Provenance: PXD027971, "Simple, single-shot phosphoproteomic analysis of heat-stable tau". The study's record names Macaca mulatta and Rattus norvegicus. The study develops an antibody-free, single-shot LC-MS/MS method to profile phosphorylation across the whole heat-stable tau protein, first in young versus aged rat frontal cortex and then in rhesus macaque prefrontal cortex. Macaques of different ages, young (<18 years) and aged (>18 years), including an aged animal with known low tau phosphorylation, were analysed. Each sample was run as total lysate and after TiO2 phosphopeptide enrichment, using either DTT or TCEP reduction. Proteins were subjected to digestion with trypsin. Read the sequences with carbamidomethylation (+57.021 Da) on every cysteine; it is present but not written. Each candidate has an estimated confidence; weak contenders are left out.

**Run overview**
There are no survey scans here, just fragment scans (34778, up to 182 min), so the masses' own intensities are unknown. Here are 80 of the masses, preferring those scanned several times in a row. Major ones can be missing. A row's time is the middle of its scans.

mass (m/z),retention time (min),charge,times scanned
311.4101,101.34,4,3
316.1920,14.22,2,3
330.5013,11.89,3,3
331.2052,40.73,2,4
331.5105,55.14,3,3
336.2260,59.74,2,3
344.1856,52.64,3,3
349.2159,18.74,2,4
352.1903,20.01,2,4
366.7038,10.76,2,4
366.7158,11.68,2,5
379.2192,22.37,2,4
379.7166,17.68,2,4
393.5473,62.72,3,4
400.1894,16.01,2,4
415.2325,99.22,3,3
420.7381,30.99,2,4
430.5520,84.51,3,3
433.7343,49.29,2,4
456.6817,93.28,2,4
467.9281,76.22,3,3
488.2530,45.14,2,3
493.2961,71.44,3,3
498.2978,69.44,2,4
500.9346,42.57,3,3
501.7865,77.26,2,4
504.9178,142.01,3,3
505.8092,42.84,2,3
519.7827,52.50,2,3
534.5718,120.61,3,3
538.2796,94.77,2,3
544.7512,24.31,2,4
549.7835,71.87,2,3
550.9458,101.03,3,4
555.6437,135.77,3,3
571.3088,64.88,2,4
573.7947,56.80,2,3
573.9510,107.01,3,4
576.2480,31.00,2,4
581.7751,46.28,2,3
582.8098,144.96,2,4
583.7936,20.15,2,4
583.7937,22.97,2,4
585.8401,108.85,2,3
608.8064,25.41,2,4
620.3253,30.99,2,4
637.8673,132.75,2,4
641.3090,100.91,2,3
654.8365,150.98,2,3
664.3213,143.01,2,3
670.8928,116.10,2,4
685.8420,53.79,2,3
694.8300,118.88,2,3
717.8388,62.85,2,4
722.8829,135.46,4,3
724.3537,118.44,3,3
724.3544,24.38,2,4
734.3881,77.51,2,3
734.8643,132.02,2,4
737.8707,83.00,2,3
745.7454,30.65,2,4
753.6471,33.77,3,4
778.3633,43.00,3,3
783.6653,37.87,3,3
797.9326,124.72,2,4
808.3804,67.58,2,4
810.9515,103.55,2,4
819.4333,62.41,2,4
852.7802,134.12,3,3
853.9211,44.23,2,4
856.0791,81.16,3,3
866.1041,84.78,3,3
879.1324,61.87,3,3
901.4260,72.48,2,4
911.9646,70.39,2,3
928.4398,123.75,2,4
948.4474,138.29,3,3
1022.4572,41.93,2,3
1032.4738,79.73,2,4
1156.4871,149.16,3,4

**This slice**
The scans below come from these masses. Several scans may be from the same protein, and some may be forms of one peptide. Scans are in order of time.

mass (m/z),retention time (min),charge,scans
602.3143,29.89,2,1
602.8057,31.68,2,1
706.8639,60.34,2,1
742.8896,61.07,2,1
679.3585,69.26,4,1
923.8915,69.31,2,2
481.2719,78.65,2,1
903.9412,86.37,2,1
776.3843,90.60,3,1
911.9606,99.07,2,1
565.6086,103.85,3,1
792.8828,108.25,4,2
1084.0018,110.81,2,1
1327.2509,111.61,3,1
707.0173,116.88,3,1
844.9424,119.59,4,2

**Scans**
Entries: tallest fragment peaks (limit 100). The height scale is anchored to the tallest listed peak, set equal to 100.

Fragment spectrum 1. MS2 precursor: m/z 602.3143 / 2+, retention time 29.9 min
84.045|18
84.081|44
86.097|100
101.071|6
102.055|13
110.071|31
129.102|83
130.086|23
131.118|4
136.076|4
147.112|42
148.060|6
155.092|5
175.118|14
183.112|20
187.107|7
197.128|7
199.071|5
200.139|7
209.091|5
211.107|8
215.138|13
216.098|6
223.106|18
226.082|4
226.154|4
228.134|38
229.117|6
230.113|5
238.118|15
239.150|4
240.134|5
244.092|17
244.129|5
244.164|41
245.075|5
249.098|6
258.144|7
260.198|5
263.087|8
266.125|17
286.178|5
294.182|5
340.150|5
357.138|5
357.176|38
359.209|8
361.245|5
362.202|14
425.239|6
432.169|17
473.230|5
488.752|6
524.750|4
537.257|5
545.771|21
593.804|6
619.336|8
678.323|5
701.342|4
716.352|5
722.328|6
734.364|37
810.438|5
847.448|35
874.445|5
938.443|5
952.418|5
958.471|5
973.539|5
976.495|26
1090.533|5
Candidate peptides:
1. LNEIDKESQK	confident, 99%
Fragment annotation: imm(L/I) = 86.097; y(1)-H2O = 129.102; imm(K-NH3) = 84.081; y(1) = 147.112; b(3) = 357.176; b(2) = 228.134; y(6) = 734.364; y(7) = 847.448; y(8) = 976.495; y(1)-NH3 = 130.086; y(9)++ = 545.771; imm(E-H2O) = 84.045; int NE = 244.092; y(3) = 362.202; imm(E) = 102.055; b(2)-NH3 = 211.107; y(5) = 619.336; y(2)-NH3 = 258.144; a(2) = 200.139; int ID = 229.117; int SQ = 216.098; y(8)++ = 488.752; parent-NH3++ = 593.804; imm(Q) = 101.071; b(3)-NH3 = 340.150; int DK = 244.129; y(9) = 1090.533; y(4)-H2O = 473.230; y(9)-NH3++ = 537.257; y(6)-H2O = 716.352; int NE-H2O = 226.082

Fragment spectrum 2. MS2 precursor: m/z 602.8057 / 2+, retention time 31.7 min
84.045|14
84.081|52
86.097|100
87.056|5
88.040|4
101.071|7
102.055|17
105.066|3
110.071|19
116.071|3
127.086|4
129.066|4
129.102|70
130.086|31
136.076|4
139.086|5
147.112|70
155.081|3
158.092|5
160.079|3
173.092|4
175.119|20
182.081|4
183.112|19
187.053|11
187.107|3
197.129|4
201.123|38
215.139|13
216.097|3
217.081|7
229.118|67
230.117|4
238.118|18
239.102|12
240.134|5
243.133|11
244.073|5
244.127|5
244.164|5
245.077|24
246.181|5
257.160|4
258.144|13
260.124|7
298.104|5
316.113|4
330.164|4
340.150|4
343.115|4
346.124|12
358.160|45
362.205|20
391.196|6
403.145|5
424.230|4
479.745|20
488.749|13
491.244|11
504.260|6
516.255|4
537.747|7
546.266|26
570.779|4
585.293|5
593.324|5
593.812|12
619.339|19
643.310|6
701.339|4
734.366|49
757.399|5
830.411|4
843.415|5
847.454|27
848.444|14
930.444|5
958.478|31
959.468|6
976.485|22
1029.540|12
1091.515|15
Compared with scan 1, the neutral mass is about 0.98 Da heavier. The peaks in common include that scan's y(1), y(3), y(5), y(6), y(7), y(8) and y(8)++. Moved by the same mass, divided by the ion's charge: scan 1's b(2) to 229.118, b(3) to 358.160, y(9) to 1091.515, y(9)++ to 546.266.
Candidate peptides:
1. LN[Deamidated]EIDKESQK	confident, 99%
Fragment annotation: imm(L/I) = 86.097; y(1)-H2O = 129.102; y(1) = 147.112; b(2) = 229.118; imm(K-NH3) = 84.081; y(6) = 734.366; b(3) = 358.160; a(2) = 201.123; y(8)-H2O = 958.478; y(1)-NH3 = 130.086; y(7) = 847.454; y(9)++ = 546.266; int N[Deamidated]E = 245.077; y(8) = 976.485; y(3) = 362.205; y(8)-H2O++ = 479.745; y(5) = 619.339; imm(E) = 102.055; y(9) = 1091.515; imm(E-H2O) = 84.045; y(2)-NH3 = 258.144; y(8)++ = 488.749; int EI-CO = 215.139; y(4) = 491.244; int EI = 243.133; imm(Q) = 101.071; y(9)-NH3++ = 537.747; int ES = 217.081; y(8)-NH3 = 959.468; b(8) = 930.444; b(7) = 843.415; int DK = 244.127; y(7)-NH3 = 830.411; b(3)-H2O = 340.150; y(2)-H2O = 257.160; imm(D) = 88.040; a(3) = 330.164; y(7)++ = 424.230; int SQ = 216.097

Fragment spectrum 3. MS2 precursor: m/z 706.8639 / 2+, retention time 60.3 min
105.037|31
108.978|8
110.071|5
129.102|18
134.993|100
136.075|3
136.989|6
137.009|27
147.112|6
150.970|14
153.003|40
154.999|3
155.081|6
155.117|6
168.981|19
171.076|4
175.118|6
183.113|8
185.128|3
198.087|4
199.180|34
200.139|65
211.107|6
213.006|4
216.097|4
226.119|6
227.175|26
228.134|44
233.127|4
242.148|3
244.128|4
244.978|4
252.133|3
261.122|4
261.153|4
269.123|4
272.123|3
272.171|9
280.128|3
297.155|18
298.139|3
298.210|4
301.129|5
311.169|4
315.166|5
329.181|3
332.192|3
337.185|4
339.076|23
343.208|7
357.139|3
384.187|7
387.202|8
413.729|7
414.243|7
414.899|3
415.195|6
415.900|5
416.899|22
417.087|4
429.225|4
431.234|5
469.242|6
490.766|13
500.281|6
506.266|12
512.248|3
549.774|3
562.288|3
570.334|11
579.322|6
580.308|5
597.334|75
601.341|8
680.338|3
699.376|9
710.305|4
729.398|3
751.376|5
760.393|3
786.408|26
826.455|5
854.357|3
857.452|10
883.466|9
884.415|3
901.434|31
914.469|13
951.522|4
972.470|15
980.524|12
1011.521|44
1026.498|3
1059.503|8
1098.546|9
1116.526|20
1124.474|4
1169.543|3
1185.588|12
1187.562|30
Candidate peptides:
1. NLSSPGPYPPAANK	confident, 99%
Fragment annotation: y(6) = 597.334; a(2) = 200.139; b(2) = 228.134; y(10) = 1011.521; b(3)-H2O = 297.155; y(1)-H2O = 129.102; y(9) = 914.469; y(12) = 1185.588; y(10)++ = 506.266; y(8) = 857.452; y(11) = 1098.546; b(4)-H2O = 384.187; y(5) = 500.281; b(2)-NH3 = 211.107; y(1) = 147.112; int PGPY = 415.195; b(3) = 315.166; y(6)-NH3 = 580.308; y(2) = 261.153; y(8)++ = 429.225; y(2)-NH3 = 244.128; int PPAA = 337.185; int PGPYP = 512.248; b(3)-NH3 = 298.139; y(3) = 332.192; y(7) = 760.393; int SSP = 272.123; imm(Y) = 136.075; int PGP = 252.133

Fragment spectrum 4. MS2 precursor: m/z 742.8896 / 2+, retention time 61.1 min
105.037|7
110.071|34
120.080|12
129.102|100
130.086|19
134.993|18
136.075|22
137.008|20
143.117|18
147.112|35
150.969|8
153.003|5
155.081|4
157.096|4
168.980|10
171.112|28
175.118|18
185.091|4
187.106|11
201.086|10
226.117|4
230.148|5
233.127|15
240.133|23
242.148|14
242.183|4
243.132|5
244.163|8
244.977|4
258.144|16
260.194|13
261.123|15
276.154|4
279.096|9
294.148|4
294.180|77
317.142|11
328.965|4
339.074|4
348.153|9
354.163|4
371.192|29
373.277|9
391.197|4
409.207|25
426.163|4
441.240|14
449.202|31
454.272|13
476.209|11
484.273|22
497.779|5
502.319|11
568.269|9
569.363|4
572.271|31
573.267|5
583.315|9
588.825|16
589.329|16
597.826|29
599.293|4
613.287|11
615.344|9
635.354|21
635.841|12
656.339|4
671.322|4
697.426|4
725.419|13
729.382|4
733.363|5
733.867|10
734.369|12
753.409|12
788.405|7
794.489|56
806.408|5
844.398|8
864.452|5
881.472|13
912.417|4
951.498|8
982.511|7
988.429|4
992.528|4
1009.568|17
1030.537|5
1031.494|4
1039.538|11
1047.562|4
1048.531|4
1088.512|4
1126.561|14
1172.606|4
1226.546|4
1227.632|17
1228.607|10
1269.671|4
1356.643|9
Candidate peptides:
1. KETSGTQGIEGHLK	confident, 99%
Fragment annotation: y(1)-H2O = 129.102; y(1) = 147.112; imm(H) = 110.071; b(2)-H2O = 240.133; y(1)-NH3 = 130.086; y(12) = 1227.632; b(2) = 258.144; y(11) = 1126.561; y(8)++ = 441.240; y(8) = 881.472; y(4) = 454.272; y(2) = 260.194; parent-NH3++ = 734.369; y(7) = 753.409; y(10) = 1039.538; b(12)++ = 613.287; parent-H2O++ = 733.867; y(13) = 1356.643; y(5) = 583.315; y(9) = 982.511; a(2) = 230.148; y(8)-NH3 = 864.452; b(10) = 1031.494; b(11) = 1088.512; y(2)-H2O = 242.183

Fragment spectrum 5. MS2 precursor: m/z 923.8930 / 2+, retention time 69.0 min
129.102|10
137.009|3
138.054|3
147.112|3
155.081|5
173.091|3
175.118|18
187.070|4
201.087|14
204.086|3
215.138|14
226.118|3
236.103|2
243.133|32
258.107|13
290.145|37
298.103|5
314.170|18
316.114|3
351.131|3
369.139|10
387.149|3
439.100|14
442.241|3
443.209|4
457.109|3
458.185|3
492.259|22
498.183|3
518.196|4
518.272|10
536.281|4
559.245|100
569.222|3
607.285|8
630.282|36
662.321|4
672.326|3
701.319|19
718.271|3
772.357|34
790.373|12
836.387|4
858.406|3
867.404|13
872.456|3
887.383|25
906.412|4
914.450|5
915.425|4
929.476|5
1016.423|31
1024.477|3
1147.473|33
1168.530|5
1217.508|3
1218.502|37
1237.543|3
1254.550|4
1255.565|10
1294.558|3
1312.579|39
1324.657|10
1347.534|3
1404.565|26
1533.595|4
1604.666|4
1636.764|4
Candidate peptides:
1. LEAEGEAMEDAAAPGDDR	confident, 99%
Fragment annotation: y(5) = 559.245; y(12) = 1218.502; y(2) = 290.145; y(6) = 630.282; y(8) = 772.357; y(11) = 1147.473; b(2) = 243.133; y(10) = 1016.423; y(14) = 1404.565; y(9) = 887.383; y(7) = 701.319; y(1) = 175.118; b(3) = 314.170; a(2) = 215.138; int EA = 201.087; int AEG = 258.107; int EGE-H2O = 298.103; int PG = 155.081; int EG = 187.070; b(4) = 443.209; y(15) = 1533.595; y(13) = 1347.534; int EAEG = 387.149; int APG = 226.118; int EGE = 316.114; int EA-CO = 173.091
Another precursor seems to contribute: GGPGPGLGSGSTSGTADSVMR/2 at m/z 924.43, with y(4) = 492.259; b(7) = 536.281; y(5) = 607.285; y(8) = 836.387; y(12) = 1168.530; y(14) = 1312.579; y(18) = 1636.764

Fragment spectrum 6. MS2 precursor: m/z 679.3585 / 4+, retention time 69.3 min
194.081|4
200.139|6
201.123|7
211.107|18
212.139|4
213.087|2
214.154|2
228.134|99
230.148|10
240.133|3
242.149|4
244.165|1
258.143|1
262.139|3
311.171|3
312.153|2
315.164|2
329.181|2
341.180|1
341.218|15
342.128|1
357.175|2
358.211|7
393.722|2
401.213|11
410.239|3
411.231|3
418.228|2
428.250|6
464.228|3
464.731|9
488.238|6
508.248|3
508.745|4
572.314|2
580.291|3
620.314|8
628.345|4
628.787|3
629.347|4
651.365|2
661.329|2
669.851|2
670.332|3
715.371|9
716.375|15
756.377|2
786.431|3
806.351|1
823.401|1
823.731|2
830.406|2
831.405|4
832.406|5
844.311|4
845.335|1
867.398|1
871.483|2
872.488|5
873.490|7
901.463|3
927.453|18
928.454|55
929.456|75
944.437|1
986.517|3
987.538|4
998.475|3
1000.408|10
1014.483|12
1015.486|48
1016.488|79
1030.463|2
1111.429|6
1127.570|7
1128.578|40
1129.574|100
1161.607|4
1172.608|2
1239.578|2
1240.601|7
Candidate peptides:
1. LNEIDKESQKPFEVKGPLPVHT[Phospho]K as its M+1 isotope	tentative, 45%
Fragment annotation: b(2) = 228.134; b(8) = 929.456; y(8) = 928.454; b(2)-NH3 = 211.107; y(12)++ = 716.375; y(2)-H3PO4 = 230.148; y(8)++ = 464.731; b(12)++ = 715.371; a(2) = 200.139; a(8) = 901.463; y(6)-H2O = 756.377; a(3) = 329.181; b(3) = 357.175

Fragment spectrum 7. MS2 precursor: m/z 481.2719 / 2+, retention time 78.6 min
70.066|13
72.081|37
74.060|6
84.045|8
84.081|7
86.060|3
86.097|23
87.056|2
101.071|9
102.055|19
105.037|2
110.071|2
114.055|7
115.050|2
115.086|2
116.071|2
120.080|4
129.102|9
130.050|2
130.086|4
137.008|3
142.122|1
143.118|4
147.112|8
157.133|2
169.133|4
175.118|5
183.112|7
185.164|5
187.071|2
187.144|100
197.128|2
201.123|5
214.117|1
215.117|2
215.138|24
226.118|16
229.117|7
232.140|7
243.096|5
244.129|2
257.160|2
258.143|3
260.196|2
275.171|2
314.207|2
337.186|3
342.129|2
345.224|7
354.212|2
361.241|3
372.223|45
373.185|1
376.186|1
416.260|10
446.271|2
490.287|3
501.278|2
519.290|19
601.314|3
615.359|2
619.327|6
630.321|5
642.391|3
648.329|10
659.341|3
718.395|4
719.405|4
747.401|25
Candidate peptides:
1. TLVEFPQK	confident, 99%
Fragment annotation: a(2) = 187.144; y(3) = 372.223; imm(V) = 72.081; y(6) = 747.401; b(2) = 215.138; imm(L/I) = 86.097; y(4) = 519.290; imm(E) = 102.055; int PQ = 226.118; imm(P) = 70.066; y(5) = 648.329; imm(Q) = 101.071; y(1)-H2O = 129.102; imm(E-H2O) = 84.045; y(1) = 147.112; int VE = 229.117; imm(K-NH3) = 84.081; a(1) = 74.060; int VE-CO = 201.123; y(5)-H2O = 630.321; y(1)-NH3 = 130.086; imm(F) = 120.080; y(2)-NH3 = 258.143; y(2) = 275.171; b(2)-H2O = 197.128; y(3)-H2O = 354.212; y(4)-H2O = 501.278; b(3) = 314.207; y(2)-H2O = 257.160; int VEF = 376.186; int FPQ = 373.185

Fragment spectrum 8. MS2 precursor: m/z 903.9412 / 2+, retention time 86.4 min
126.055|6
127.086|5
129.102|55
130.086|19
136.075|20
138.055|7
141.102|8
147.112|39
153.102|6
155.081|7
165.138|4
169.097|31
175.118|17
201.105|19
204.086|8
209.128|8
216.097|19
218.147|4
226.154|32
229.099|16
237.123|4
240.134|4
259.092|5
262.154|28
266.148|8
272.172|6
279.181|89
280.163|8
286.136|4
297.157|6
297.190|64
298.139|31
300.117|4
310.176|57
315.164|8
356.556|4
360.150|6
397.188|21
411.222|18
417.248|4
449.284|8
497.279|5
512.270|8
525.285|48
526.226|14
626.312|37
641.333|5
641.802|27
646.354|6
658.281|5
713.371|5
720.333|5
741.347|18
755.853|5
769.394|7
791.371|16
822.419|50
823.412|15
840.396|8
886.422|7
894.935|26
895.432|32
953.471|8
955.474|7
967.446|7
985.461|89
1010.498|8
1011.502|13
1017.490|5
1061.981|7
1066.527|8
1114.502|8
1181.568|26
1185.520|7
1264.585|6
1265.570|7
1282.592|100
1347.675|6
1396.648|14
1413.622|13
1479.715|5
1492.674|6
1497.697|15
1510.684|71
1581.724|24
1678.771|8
Candidate peptides:
1. KPAPMPAEPFDNTTYK	confident, 99%
Fragment annotation: y(11) = 1282.592; b(3)-H2O = 279.181; y(8) = 985.461; y(13) = 1510.684; b(3) = 297.190; y(2) = 310.176; y(1)-H2O = 129.102; b(8) = 822.419; b(5) = 525.285; y(1) = 147.112; y(5) = 626.312; parent-NH3++ = 895.432; b(2) = 226.154; int PAE = 298.139; int PA = 169.097; y(11)++ = 641.802; parent-H2O++ = 894.935; b(11) = 1181.568; y(14) = 1581.724; int PAPM = 397.188; imm(Y) = 136.075; int NT = 216.097; int PM-CO = 201.105; y(1)-NH3 = 130.086; y(6) = 741.347; y(3) = 411.222; y(14)++ = 791.371; int PM = 229.099; b(14) = 1497.697; b(13) = 1396.648; y(12) = 1413.622; b(2)-NH3 = 209.128; b(3)-NH3 = 280.163; y(4) = 512.270; y(9) = 1114.502; y(15) = 1678.771; int PA-CO = 141.102; b(10) = 1066.527; int PAP = 266.148; y(11)-NH3 = 1265.570; y(8)-H2O = 967.446; y(13)-H2O = 1492.674; y(11)-H2O = 1264.585; y(13)++ = 755.853

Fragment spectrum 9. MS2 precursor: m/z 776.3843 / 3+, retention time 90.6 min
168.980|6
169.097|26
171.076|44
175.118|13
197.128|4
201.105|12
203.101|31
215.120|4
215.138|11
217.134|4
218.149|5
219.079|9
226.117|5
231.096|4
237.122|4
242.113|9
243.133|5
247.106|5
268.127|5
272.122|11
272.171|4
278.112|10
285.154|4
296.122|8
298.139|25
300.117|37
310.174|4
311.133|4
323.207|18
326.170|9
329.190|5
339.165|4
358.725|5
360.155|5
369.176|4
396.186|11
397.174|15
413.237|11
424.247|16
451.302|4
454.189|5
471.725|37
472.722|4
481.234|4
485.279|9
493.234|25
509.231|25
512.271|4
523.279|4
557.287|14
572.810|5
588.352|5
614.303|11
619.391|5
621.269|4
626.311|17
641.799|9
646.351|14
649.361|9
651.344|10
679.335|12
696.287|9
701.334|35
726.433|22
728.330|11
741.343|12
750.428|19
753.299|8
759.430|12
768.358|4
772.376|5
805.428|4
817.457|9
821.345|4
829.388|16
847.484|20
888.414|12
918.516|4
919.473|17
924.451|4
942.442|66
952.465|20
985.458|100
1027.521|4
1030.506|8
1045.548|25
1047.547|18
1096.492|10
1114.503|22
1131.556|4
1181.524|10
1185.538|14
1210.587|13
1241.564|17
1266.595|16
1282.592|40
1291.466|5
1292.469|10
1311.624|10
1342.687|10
Compared with scan 8, this peptide measures about 520.26 Da heavier. Shared peaks include scan 8's y(2), y(4), y(5), y(6), y(8), y(9), y(11) and y(11)++. Moved by the same mass: that scan's b(3) to 817.457 (b(8) here), b(5) to 1045.548 (b(10) here), b(8) to 1342.687 (b(13) here).
Candidate peptides:
1. [Gln->pyro-Glu]-QSPPKKPAPMPAEPFDNTTYK	confident, 99%
Fragment annotation: y(8) = 985.458; a(2) = 171.076; y(11) = 1282.592; int PAE = 298.139; y(8)++ = 493.234; b(10) = 1045.548; y(9) = 1114.503; int PPK = 323.207; y(5) = 626.311; y(10) = 1185.538; y(6) = 741.343; y(7) = 888.414; y(9)-H2O = 1096.492; b(3)-H2O = 278.112; b(13) = 1342.687; y(11)++ = 641.799; b(6) = 649.361; b(8) = 817.457; b(3) = 296.122; int PPKKPA = 619.391; a(3) = 268.127; int PFD = 360.155; b(10)-H2O = 1027.521; b(10)++ = 523.279; y(4) = 512.271; y(2) = 310.174; int PPKK = 451.302

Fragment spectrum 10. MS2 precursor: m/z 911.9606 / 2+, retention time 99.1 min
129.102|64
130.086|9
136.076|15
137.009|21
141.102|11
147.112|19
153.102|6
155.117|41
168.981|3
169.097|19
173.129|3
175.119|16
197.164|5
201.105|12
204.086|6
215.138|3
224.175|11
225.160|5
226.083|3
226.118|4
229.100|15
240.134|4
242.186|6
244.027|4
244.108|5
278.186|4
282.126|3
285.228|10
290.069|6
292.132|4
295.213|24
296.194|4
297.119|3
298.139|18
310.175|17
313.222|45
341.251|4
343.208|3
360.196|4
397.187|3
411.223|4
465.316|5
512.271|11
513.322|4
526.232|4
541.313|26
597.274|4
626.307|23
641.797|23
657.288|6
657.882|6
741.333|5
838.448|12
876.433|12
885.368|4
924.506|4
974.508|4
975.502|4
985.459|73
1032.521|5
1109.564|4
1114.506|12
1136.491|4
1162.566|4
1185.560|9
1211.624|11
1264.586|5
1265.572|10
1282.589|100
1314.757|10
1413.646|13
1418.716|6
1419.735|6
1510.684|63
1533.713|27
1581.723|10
Candidate peptides:
1. KLAPMPAEPFDNTTYK	fairly confident, 90%
Fragment annotation: y(11) = 1282.589; y(8) = 985.459; y(1)-H2O = 129.102; y(13) = 1510.684; b(3) = 313.222; b(5) = 541.313; b(3)-H2O = 295.213; y(11)++ = 641.797; y(5) = 626.307; y(1) = 147.112; int AP = 169.097; int PAE = 298.139; y(2) = 310.175; int PM = 229.100; imm(Y) = 136.076; y(12) = 1413.646; int PM-CO = 201.105; b(8) = 838.448; y(9) = 1114.506; int AP-CO = 141.102; y(4) = 512.271; b(2)-H2O = 224.175; a(3) = 285.228; y(14) = 1581.723; y(11)-NH3 = 1265.572; y(1)-NH3 = 130.086; b(2) = 242.186; int PAEPFD = 657.288; y(6) = 741.333; b(2)-NH3 = 225.160; y(11)-H2O = 1264.586; int PMPAE = 526.232; y(3) = 411.223; a(5) = 513.322; b(3)-NH3 = 296.194; int APMP = 397.187

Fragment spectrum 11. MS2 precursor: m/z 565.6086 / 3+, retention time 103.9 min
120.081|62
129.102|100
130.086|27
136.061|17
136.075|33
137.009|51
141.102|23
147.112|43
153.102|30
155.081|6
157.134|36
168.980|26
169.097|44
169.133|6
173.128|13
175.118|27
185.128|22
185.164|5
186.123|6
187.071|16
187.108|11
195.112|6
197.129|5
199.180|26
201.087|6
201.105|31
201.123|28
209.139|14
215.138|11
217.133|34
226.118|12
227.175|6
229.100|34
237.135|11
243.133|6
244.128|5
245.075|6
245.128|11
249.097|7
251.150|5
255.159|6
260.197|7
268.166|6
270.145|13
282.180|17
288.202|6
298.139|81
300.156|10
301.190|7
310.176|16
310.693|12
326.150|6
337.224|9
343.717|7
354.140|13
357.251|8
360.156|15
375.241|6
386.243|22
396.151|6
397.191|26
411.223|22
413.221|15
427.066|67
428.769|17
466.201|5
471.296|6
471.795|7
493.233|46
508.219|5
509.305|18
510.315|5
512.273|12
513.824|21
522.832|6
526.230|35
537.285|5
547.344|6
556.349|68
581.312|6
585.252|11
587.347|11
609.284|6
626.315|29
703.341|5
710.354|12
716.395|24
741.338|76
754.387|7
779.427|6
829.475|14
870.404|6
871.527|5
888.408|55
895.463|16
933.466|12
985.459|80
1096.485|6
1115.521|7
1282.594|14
Against scan 10, this peptide measures about 128.10 Da lighter. Shared peaks include that scan's y(1), y(2), y(3), y(4), y(5), y(6), y(8) and y(11). Moved by the same mass: scan 10's b(5) to 413.221 (b(4) here), b(8) to 710.354 (b(7) here).
Candidate peptides:
1. LAPMPAEPFDNTTYK	confident, 99%
Fragment annotation: y(1)-H2O = 129.102; int PAE = 298.139; y(8) = 985.459; y(6) = 741.338; imm(F) = 120.081; y(7) = 888.408; y(8)++ = 493.233; y(1) = 147.112; a(2) = 157.134; int PMPAE = 526.230; imm(Y) = 136.075; y(5) = 626.315; y(1)-NH3 = 130.086; int APMP = 397.191; y(3) = 411.223; b(2) = 185.128; b(3) = 282.180; y(2) = 310.176; b(4) = 413.221; int PFD = 360.156; y(11) = 1282.594; y(4) = 512.273; b(7) = 710.354; y(9)-H2O = 1096.485; b(6) = 581.312; int PMP = 326.150; y(5)-NH3 = 609.284; y(7)-H2O = 870.404

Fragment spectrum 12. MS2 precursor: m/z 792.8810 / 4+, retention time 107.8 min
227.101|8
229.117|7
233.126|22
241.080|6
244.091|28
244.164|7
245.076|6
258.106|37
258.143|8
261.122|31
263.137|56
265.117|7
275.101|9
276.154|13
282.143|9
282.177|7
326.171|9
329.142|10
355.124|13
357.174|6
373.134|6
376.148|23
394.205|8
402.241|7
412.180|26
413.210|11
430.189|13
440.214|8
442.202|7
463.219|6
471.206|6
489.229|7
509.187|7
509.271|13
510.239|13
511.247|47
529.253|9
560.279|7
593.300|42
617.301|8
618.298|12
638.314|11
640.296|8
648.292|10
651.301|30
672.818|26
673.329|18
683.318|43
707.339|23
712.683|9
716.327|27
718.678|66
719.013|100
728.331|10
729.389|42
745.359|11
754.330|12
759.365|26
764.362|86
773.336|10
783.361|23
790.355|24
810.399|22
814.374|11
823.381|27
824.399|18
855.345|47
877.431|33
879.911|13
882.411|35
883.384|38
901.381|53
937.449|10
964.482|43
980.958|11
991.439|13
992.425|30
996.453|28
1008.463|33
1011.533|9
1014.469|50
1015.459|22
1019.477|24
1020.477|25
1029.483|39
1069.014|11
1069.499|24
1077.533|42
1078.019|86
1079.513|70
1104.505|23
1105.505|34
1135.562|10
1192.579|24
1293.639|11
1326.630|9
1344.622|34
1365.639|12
Candidate peptides:
1. AGEATVEDQIPPSN[Deamidated]LETAPVEHHQGFHEK	fairly confident, 95%
Fragment annotation: y(19)+++ = 719.013; y(19)++ = 1078.019; b(9) = 901.381; b(10) = 1014.469; b(6)-H2O = 511.247; y(18)++ = 1029.483; b(9)-H2O = 883.384; b(3) = 258.106; y(7) = 882.411; y(11) = 1344.622; b(10)-H2O = 996.453; y(14)++ = 823.381; b(5)-H2O = 412.180; y(11)++ = 672.818; y(18)-H2O++ = 1020.477; y(8) = 1019.477; y(19)-NH3++ = 1069.499; y(8)++ = 510.239; y(15)++ = 879.911; y(2) = 276.154; b(5) = 430.189; int EDQ-H2O = 355.124; y(14)-H2O++ = 814.374; y(17)++ = 980.958; y(3) = 413.210; y(6) = 745.359; y(19)-H2O++ = 1069.014; y(16)++ = 937.449; b(8) = 773.336; y(6)-NH3 = 728.331; b(4) = 329.142; int PPS = 282.143; int PVE = 326.171; y(11)-H2O = 1326.630; b(6) = 529.253; b(7)-H2O = 640.296; y(5) = 617.301; y(2)-H2O = 258.143; y(4) = 560.279; int DQI = 357.174; int EDQ = 373.134

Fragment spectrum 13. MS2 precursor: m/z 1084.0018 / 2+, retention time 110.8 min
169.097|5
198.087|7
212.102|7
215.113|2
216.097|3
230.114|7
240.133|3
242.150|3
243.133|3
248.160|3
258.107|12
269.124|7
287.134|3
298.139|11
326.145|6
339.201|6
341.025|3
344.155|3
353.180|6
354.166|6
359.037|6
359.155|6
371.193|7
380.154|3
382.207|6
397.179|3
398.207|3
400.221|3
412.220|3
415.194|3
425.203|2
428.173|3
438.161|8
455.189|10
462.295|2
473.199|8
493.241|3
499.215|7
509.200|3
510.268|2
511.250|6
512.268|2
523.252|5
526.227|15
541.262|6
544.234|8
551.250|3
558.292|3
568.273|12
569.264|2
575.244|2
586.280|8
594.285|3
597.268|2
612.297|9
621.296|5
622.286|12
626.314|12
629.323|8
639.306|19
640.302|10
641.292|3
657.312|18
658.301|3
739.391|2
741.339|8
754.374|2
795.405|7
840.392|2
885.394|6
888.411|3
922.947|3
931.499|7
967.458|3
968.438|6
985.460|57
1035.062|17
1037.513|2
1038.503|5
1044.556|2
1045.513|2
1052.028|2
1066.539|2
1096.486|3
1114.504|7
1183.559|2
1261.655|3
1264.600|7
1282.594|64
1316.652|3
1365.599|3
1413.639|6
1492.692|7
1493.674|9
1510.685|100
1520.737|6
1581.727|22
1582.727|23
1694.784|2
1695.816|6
Compared with scan 11, this peptide measures about 472.19 Da heavier. Recurring here: that scan's y(4), y(5), y(6), y(7), y(8) and y(11). Moved by the same mass: that scan's b(2) to 657.312 (b(7) here), b(3) to 754.374 (b(8) here).
Candidate peptides:
1. GGTQELAPMPAEPFDNTTYK	confident, 99%
Fragment annotation: y(13) = 1510.685; y(11) = 1282.594; y(8) = 985.460; y(14) 13C = 1582.727; y(14) = 1581.727; b(7)-H2O = 639.306; b(7) = 657.312; int QE = 258.107; b(6)-H2O = 568.273; y(5) = 626.314; int PAE = 298.139; b(7)-NH3 = 640.302; b(5)-H2O = 455.189; y(13)-NH3 = 1493.674; a(7) = 629.323; b(5) = 473.199; b(6) = 586.280; y(6) = 741.339; int GTQ-H2O = 269.124; int QEL = 371.193; b(3)-H2O = 198.087; y(13)-H2O = 1492.692; y(9) = 1114.504; int TQ = 230.114; int TQ-H2O = 212.102; b(4)-H2O = 326.145; y(12) = 1413.639; int TQE = 359.155; int QEL-H2O = 353.180; y(8)-NH3 = 968.438; int AP = 169.097; b(4) = 344.155; b(3) = 216.097; int GTQ = 287.134; y(7) = 888.411; int EL = 243.133; y(8)-H2O = 967.458; y(9)-H2O = 1096.486; b(8) = 754.374; b(6)-NH3 = 569.264; y(4) = 512.268; y(15) = 1694.784; int PFDNT = 575.244

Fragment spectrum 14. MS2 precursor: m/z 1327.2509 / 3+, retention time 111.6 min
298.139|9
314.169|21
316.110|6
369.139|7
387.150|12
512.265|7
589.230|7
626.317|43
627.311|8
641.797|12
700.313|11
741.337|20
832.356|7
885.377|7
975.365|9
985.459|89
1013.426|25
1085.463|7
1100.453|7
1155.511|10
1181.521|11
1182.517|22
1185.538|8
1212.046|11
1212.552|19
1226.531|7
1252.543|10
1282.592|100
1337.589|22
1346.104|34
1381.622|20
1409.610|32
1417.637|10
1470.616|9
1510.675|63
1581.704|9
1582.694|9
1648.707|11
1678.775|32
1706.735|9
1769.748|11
Candidate peptides:
1. LEAEGEAMEDAAAPGDDRGGTQEPAPMPAEPFDNTTYK as its M+1 isotope	fairly confident, 90%
Fragment annotation: y(11) = 1282.592; y(8) = 985.459; y(13) = 1510.675; y(5) = 626.317; y(25)++ = 1346.104; y(15) = 1678.775; b(21)-H2O++ = 1013.426; y(25)-NH3++ = 1337.589; b(3) = 314.169; y(26)++ = 1381.622; y(6) = 741.337; int EAEG = 387.150; y(11)++ = 641.797; b(7) = 700.313; y(14) 13C = 1582.694; int EPA = 298.139; y(14) = 1581.704; y(10) = 1185.538; y(4) = 512.265; int EGE = 316.110

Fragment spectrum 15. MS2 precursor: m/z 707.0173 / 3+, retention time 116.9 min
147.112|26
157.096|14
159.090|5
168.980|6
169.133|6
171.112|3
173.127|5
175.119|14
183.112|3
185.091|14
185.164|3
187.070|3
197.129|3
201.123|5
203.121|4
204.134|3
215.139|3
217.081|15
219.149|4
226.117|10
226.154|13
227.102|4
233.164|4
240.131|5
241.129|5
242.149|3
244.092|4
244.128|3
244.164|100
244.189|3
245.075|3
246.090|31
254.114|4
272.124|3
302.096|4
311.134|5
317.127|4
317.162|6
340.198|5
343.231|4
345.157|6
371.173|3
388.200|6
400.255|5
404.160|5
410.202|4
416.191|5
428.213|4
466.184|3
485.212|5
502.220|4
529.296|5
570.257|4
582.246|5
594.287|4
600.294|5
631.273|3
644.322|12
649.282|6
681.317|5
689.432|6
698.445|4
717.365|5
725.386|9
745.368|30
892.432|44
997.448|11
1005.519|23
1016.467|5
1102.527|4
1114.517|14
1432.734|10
Candidate peptides:
1. GGMVASPSPSGSVLFTDEGVPK	confident, 99%
Fragment annotation: y(2) = 244.164; y(8) = 892.432; b(3) = 246.090; y(7) = 745.368; y(1) = 147.112; y(9) = 1005.519; int TD = 217.081; int GV = 157.096; int SP = 185.091; b(13) = 1114.517; y(2)-H2O = 226.154; y(6) = 644.322; y(14) = 1432.734; int GSV-H2O = 226.117; int VP-CO = 169.133; a(5) = 388.200; a(4) = 317.162; b(4) = 345.157; y(5) = 529.296; b(6)-H2O = 485.212; b(5) = 416.191; y(4) = 400.255; int PSGSV = 428.213; int SPS-H2O = 254.114; int DEG = 302.096; y(3) = 343.231; int SPS = 272.124; int GSV = 244.128; int DE = 245.075; int EG = 187.070; int VP = 197.129; int VA = 171.112

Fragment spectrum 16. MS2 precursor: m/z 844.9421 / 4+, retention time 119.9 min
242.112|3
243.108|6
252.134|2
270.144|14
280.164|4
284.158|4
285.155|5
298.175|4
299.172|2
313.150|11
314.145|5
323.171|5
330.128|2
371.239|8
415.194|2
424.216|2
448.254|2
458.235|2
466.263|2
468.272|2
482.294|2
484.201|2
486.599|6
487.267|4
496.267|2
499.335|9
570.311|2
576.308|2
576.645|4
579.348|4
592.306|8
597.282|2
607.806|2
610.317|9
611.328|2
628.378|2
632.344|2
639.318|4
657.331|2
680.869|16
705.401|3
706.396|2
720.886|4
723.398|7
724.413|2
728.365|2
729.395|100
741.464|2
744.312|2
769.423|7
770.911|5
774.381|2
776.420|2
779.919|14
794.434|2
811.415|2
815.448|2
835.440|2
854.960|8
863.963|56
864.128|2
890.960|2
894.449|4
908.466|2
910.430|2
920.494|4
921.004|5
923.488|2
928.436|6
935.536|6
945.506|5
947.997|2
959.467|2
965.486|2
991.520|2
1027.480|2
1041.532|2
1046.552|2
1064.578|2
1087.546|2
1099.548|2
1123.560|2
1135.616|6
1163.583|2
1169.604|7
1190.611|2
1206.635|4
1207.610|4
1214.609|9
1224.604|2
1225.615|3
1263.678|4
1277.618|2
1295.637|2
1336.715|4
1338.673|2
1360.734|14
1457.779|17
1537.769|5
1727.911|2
Candidate peptides:
1. GSPAPTVLAEEATAGGQLPATPPGAAEGHLEKPVR	confident, 99%
Fragment annotation: y(14)++ = 729.395; y(17)++ = 863.963; y(14) = 1457.779; y(13)++ = 680.869; y(13) = 1360.734; int APT = 270.144; y(15)++ = 779.919; b(4) = 313.150; b(7) = 610.317; y(4) = 499.335; y(17)-H2O++ = 854.960; b(7)-H2O = 592.306; y(3) = 371.239; b(8) = 723.398; y(14)+++ = 486.599; y(8) = 935.536; y(10) = 1135.616; int GGQ = 243.108; y(18)++ 13C = 921.004; y(15)-H2O++ = 770.911; int PPGA = 323.171; a(4) = 285.155; int AGGQ = 314.145; int PAPTVL = 579.348; y(12) = 1263.678; y(18)++ = 920.494; y(14)-NH3++ = 720.886; int PTV = 298.175; int PTV-H2O = 280.164; b(3) = 242.112; b(13) 13C = 1225.615; b(8)-H2O = 705.401; y(6) = 741.464; b(13) = 1224.604; b(9) = 794.434; y(9) = 1064.578; b(12) = 1123.560; b(10) = 923.488; y(12)++ = 632.344; b(14) = 1295.637; b(9)-H2O = 776.420; int PPG = 252.134; y(17)+++ = 576.308; int PAPTV = 466.263; y(16)++ = 815.448; b(14)-H2O = 1277.618; int PTVLA = 482.294; int GQL = 299.172; y(5) = 628.378; int AEE = 330.128; y(8)++ = 468.272

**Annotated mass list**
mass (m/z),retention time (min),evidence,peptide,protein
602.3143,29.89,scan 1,LNEIDKESQK,NDUFV3
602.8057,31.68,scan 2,LN[Deamidated]EIDKESQK,NDUFV3
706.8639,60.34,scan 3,NLSSPGPYPPAANK,NDUFV3
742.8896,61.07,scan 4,KETSGTQGIEGHLK,NDUFV3
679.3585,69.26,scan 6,LNEIDKESQKPFEVKGPLPVHT[Phospho]K as its M+1 isotope (only a guess),"NDUFV3, if the peptide is right"
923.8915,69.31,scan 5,LEAEGEAMEDAAAPGDDR,NDUFV3
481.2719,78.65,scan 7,TLVEFPQK,NDUFV3
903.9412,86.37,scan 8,KPAPMPAEPFDNTTYK,a variant or close relative of NDUFV3
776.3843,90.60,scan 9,[Gln->pyro-Glu]-QSPPKKPAPMPAEPFDNTTYK,a variant or close relative of NDUFV3
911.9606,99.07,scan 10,KLAPMPAEPFDNTTYK,a variant or close relative of NDUFV3
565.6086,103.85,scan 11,LAPMPAEPFDNTTYK,NDUFV3
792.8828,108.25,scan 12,AGEATVEDQIPPSN[Deamidated]LETAPVEHHQGFHEK,NDUFV3
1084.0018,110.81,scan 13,GGTQELAPMPAEPFDNTTYK,NDUFV3
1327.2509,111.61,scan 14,LEAEGEAMEDAAAPGDDRGGTQEPAPMPAEPFDNTTYK as its M+1 isotope,a variant or close relative of NDUFV3
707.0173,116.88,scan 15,GGMVASPSPSGSVLFTDEGVPK,NDUFV3
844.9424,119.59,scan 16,GSPAPTVLAEEATAGGQLPATPPGAAEGHLEKPVR,NDUFV3

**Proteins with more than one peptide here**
- Scans 1, 2, 3, 4, 5, 7, 8, 9, 10, 11, 12, 13, 14, 15 and 16: 14 peptides of NADH dehydrogenase [ubiquinone] flavoprotein 3, mitochondrial isoform a (NDUFV3, H9FUU3) or of its close relatives. Scan 6 may belong here too.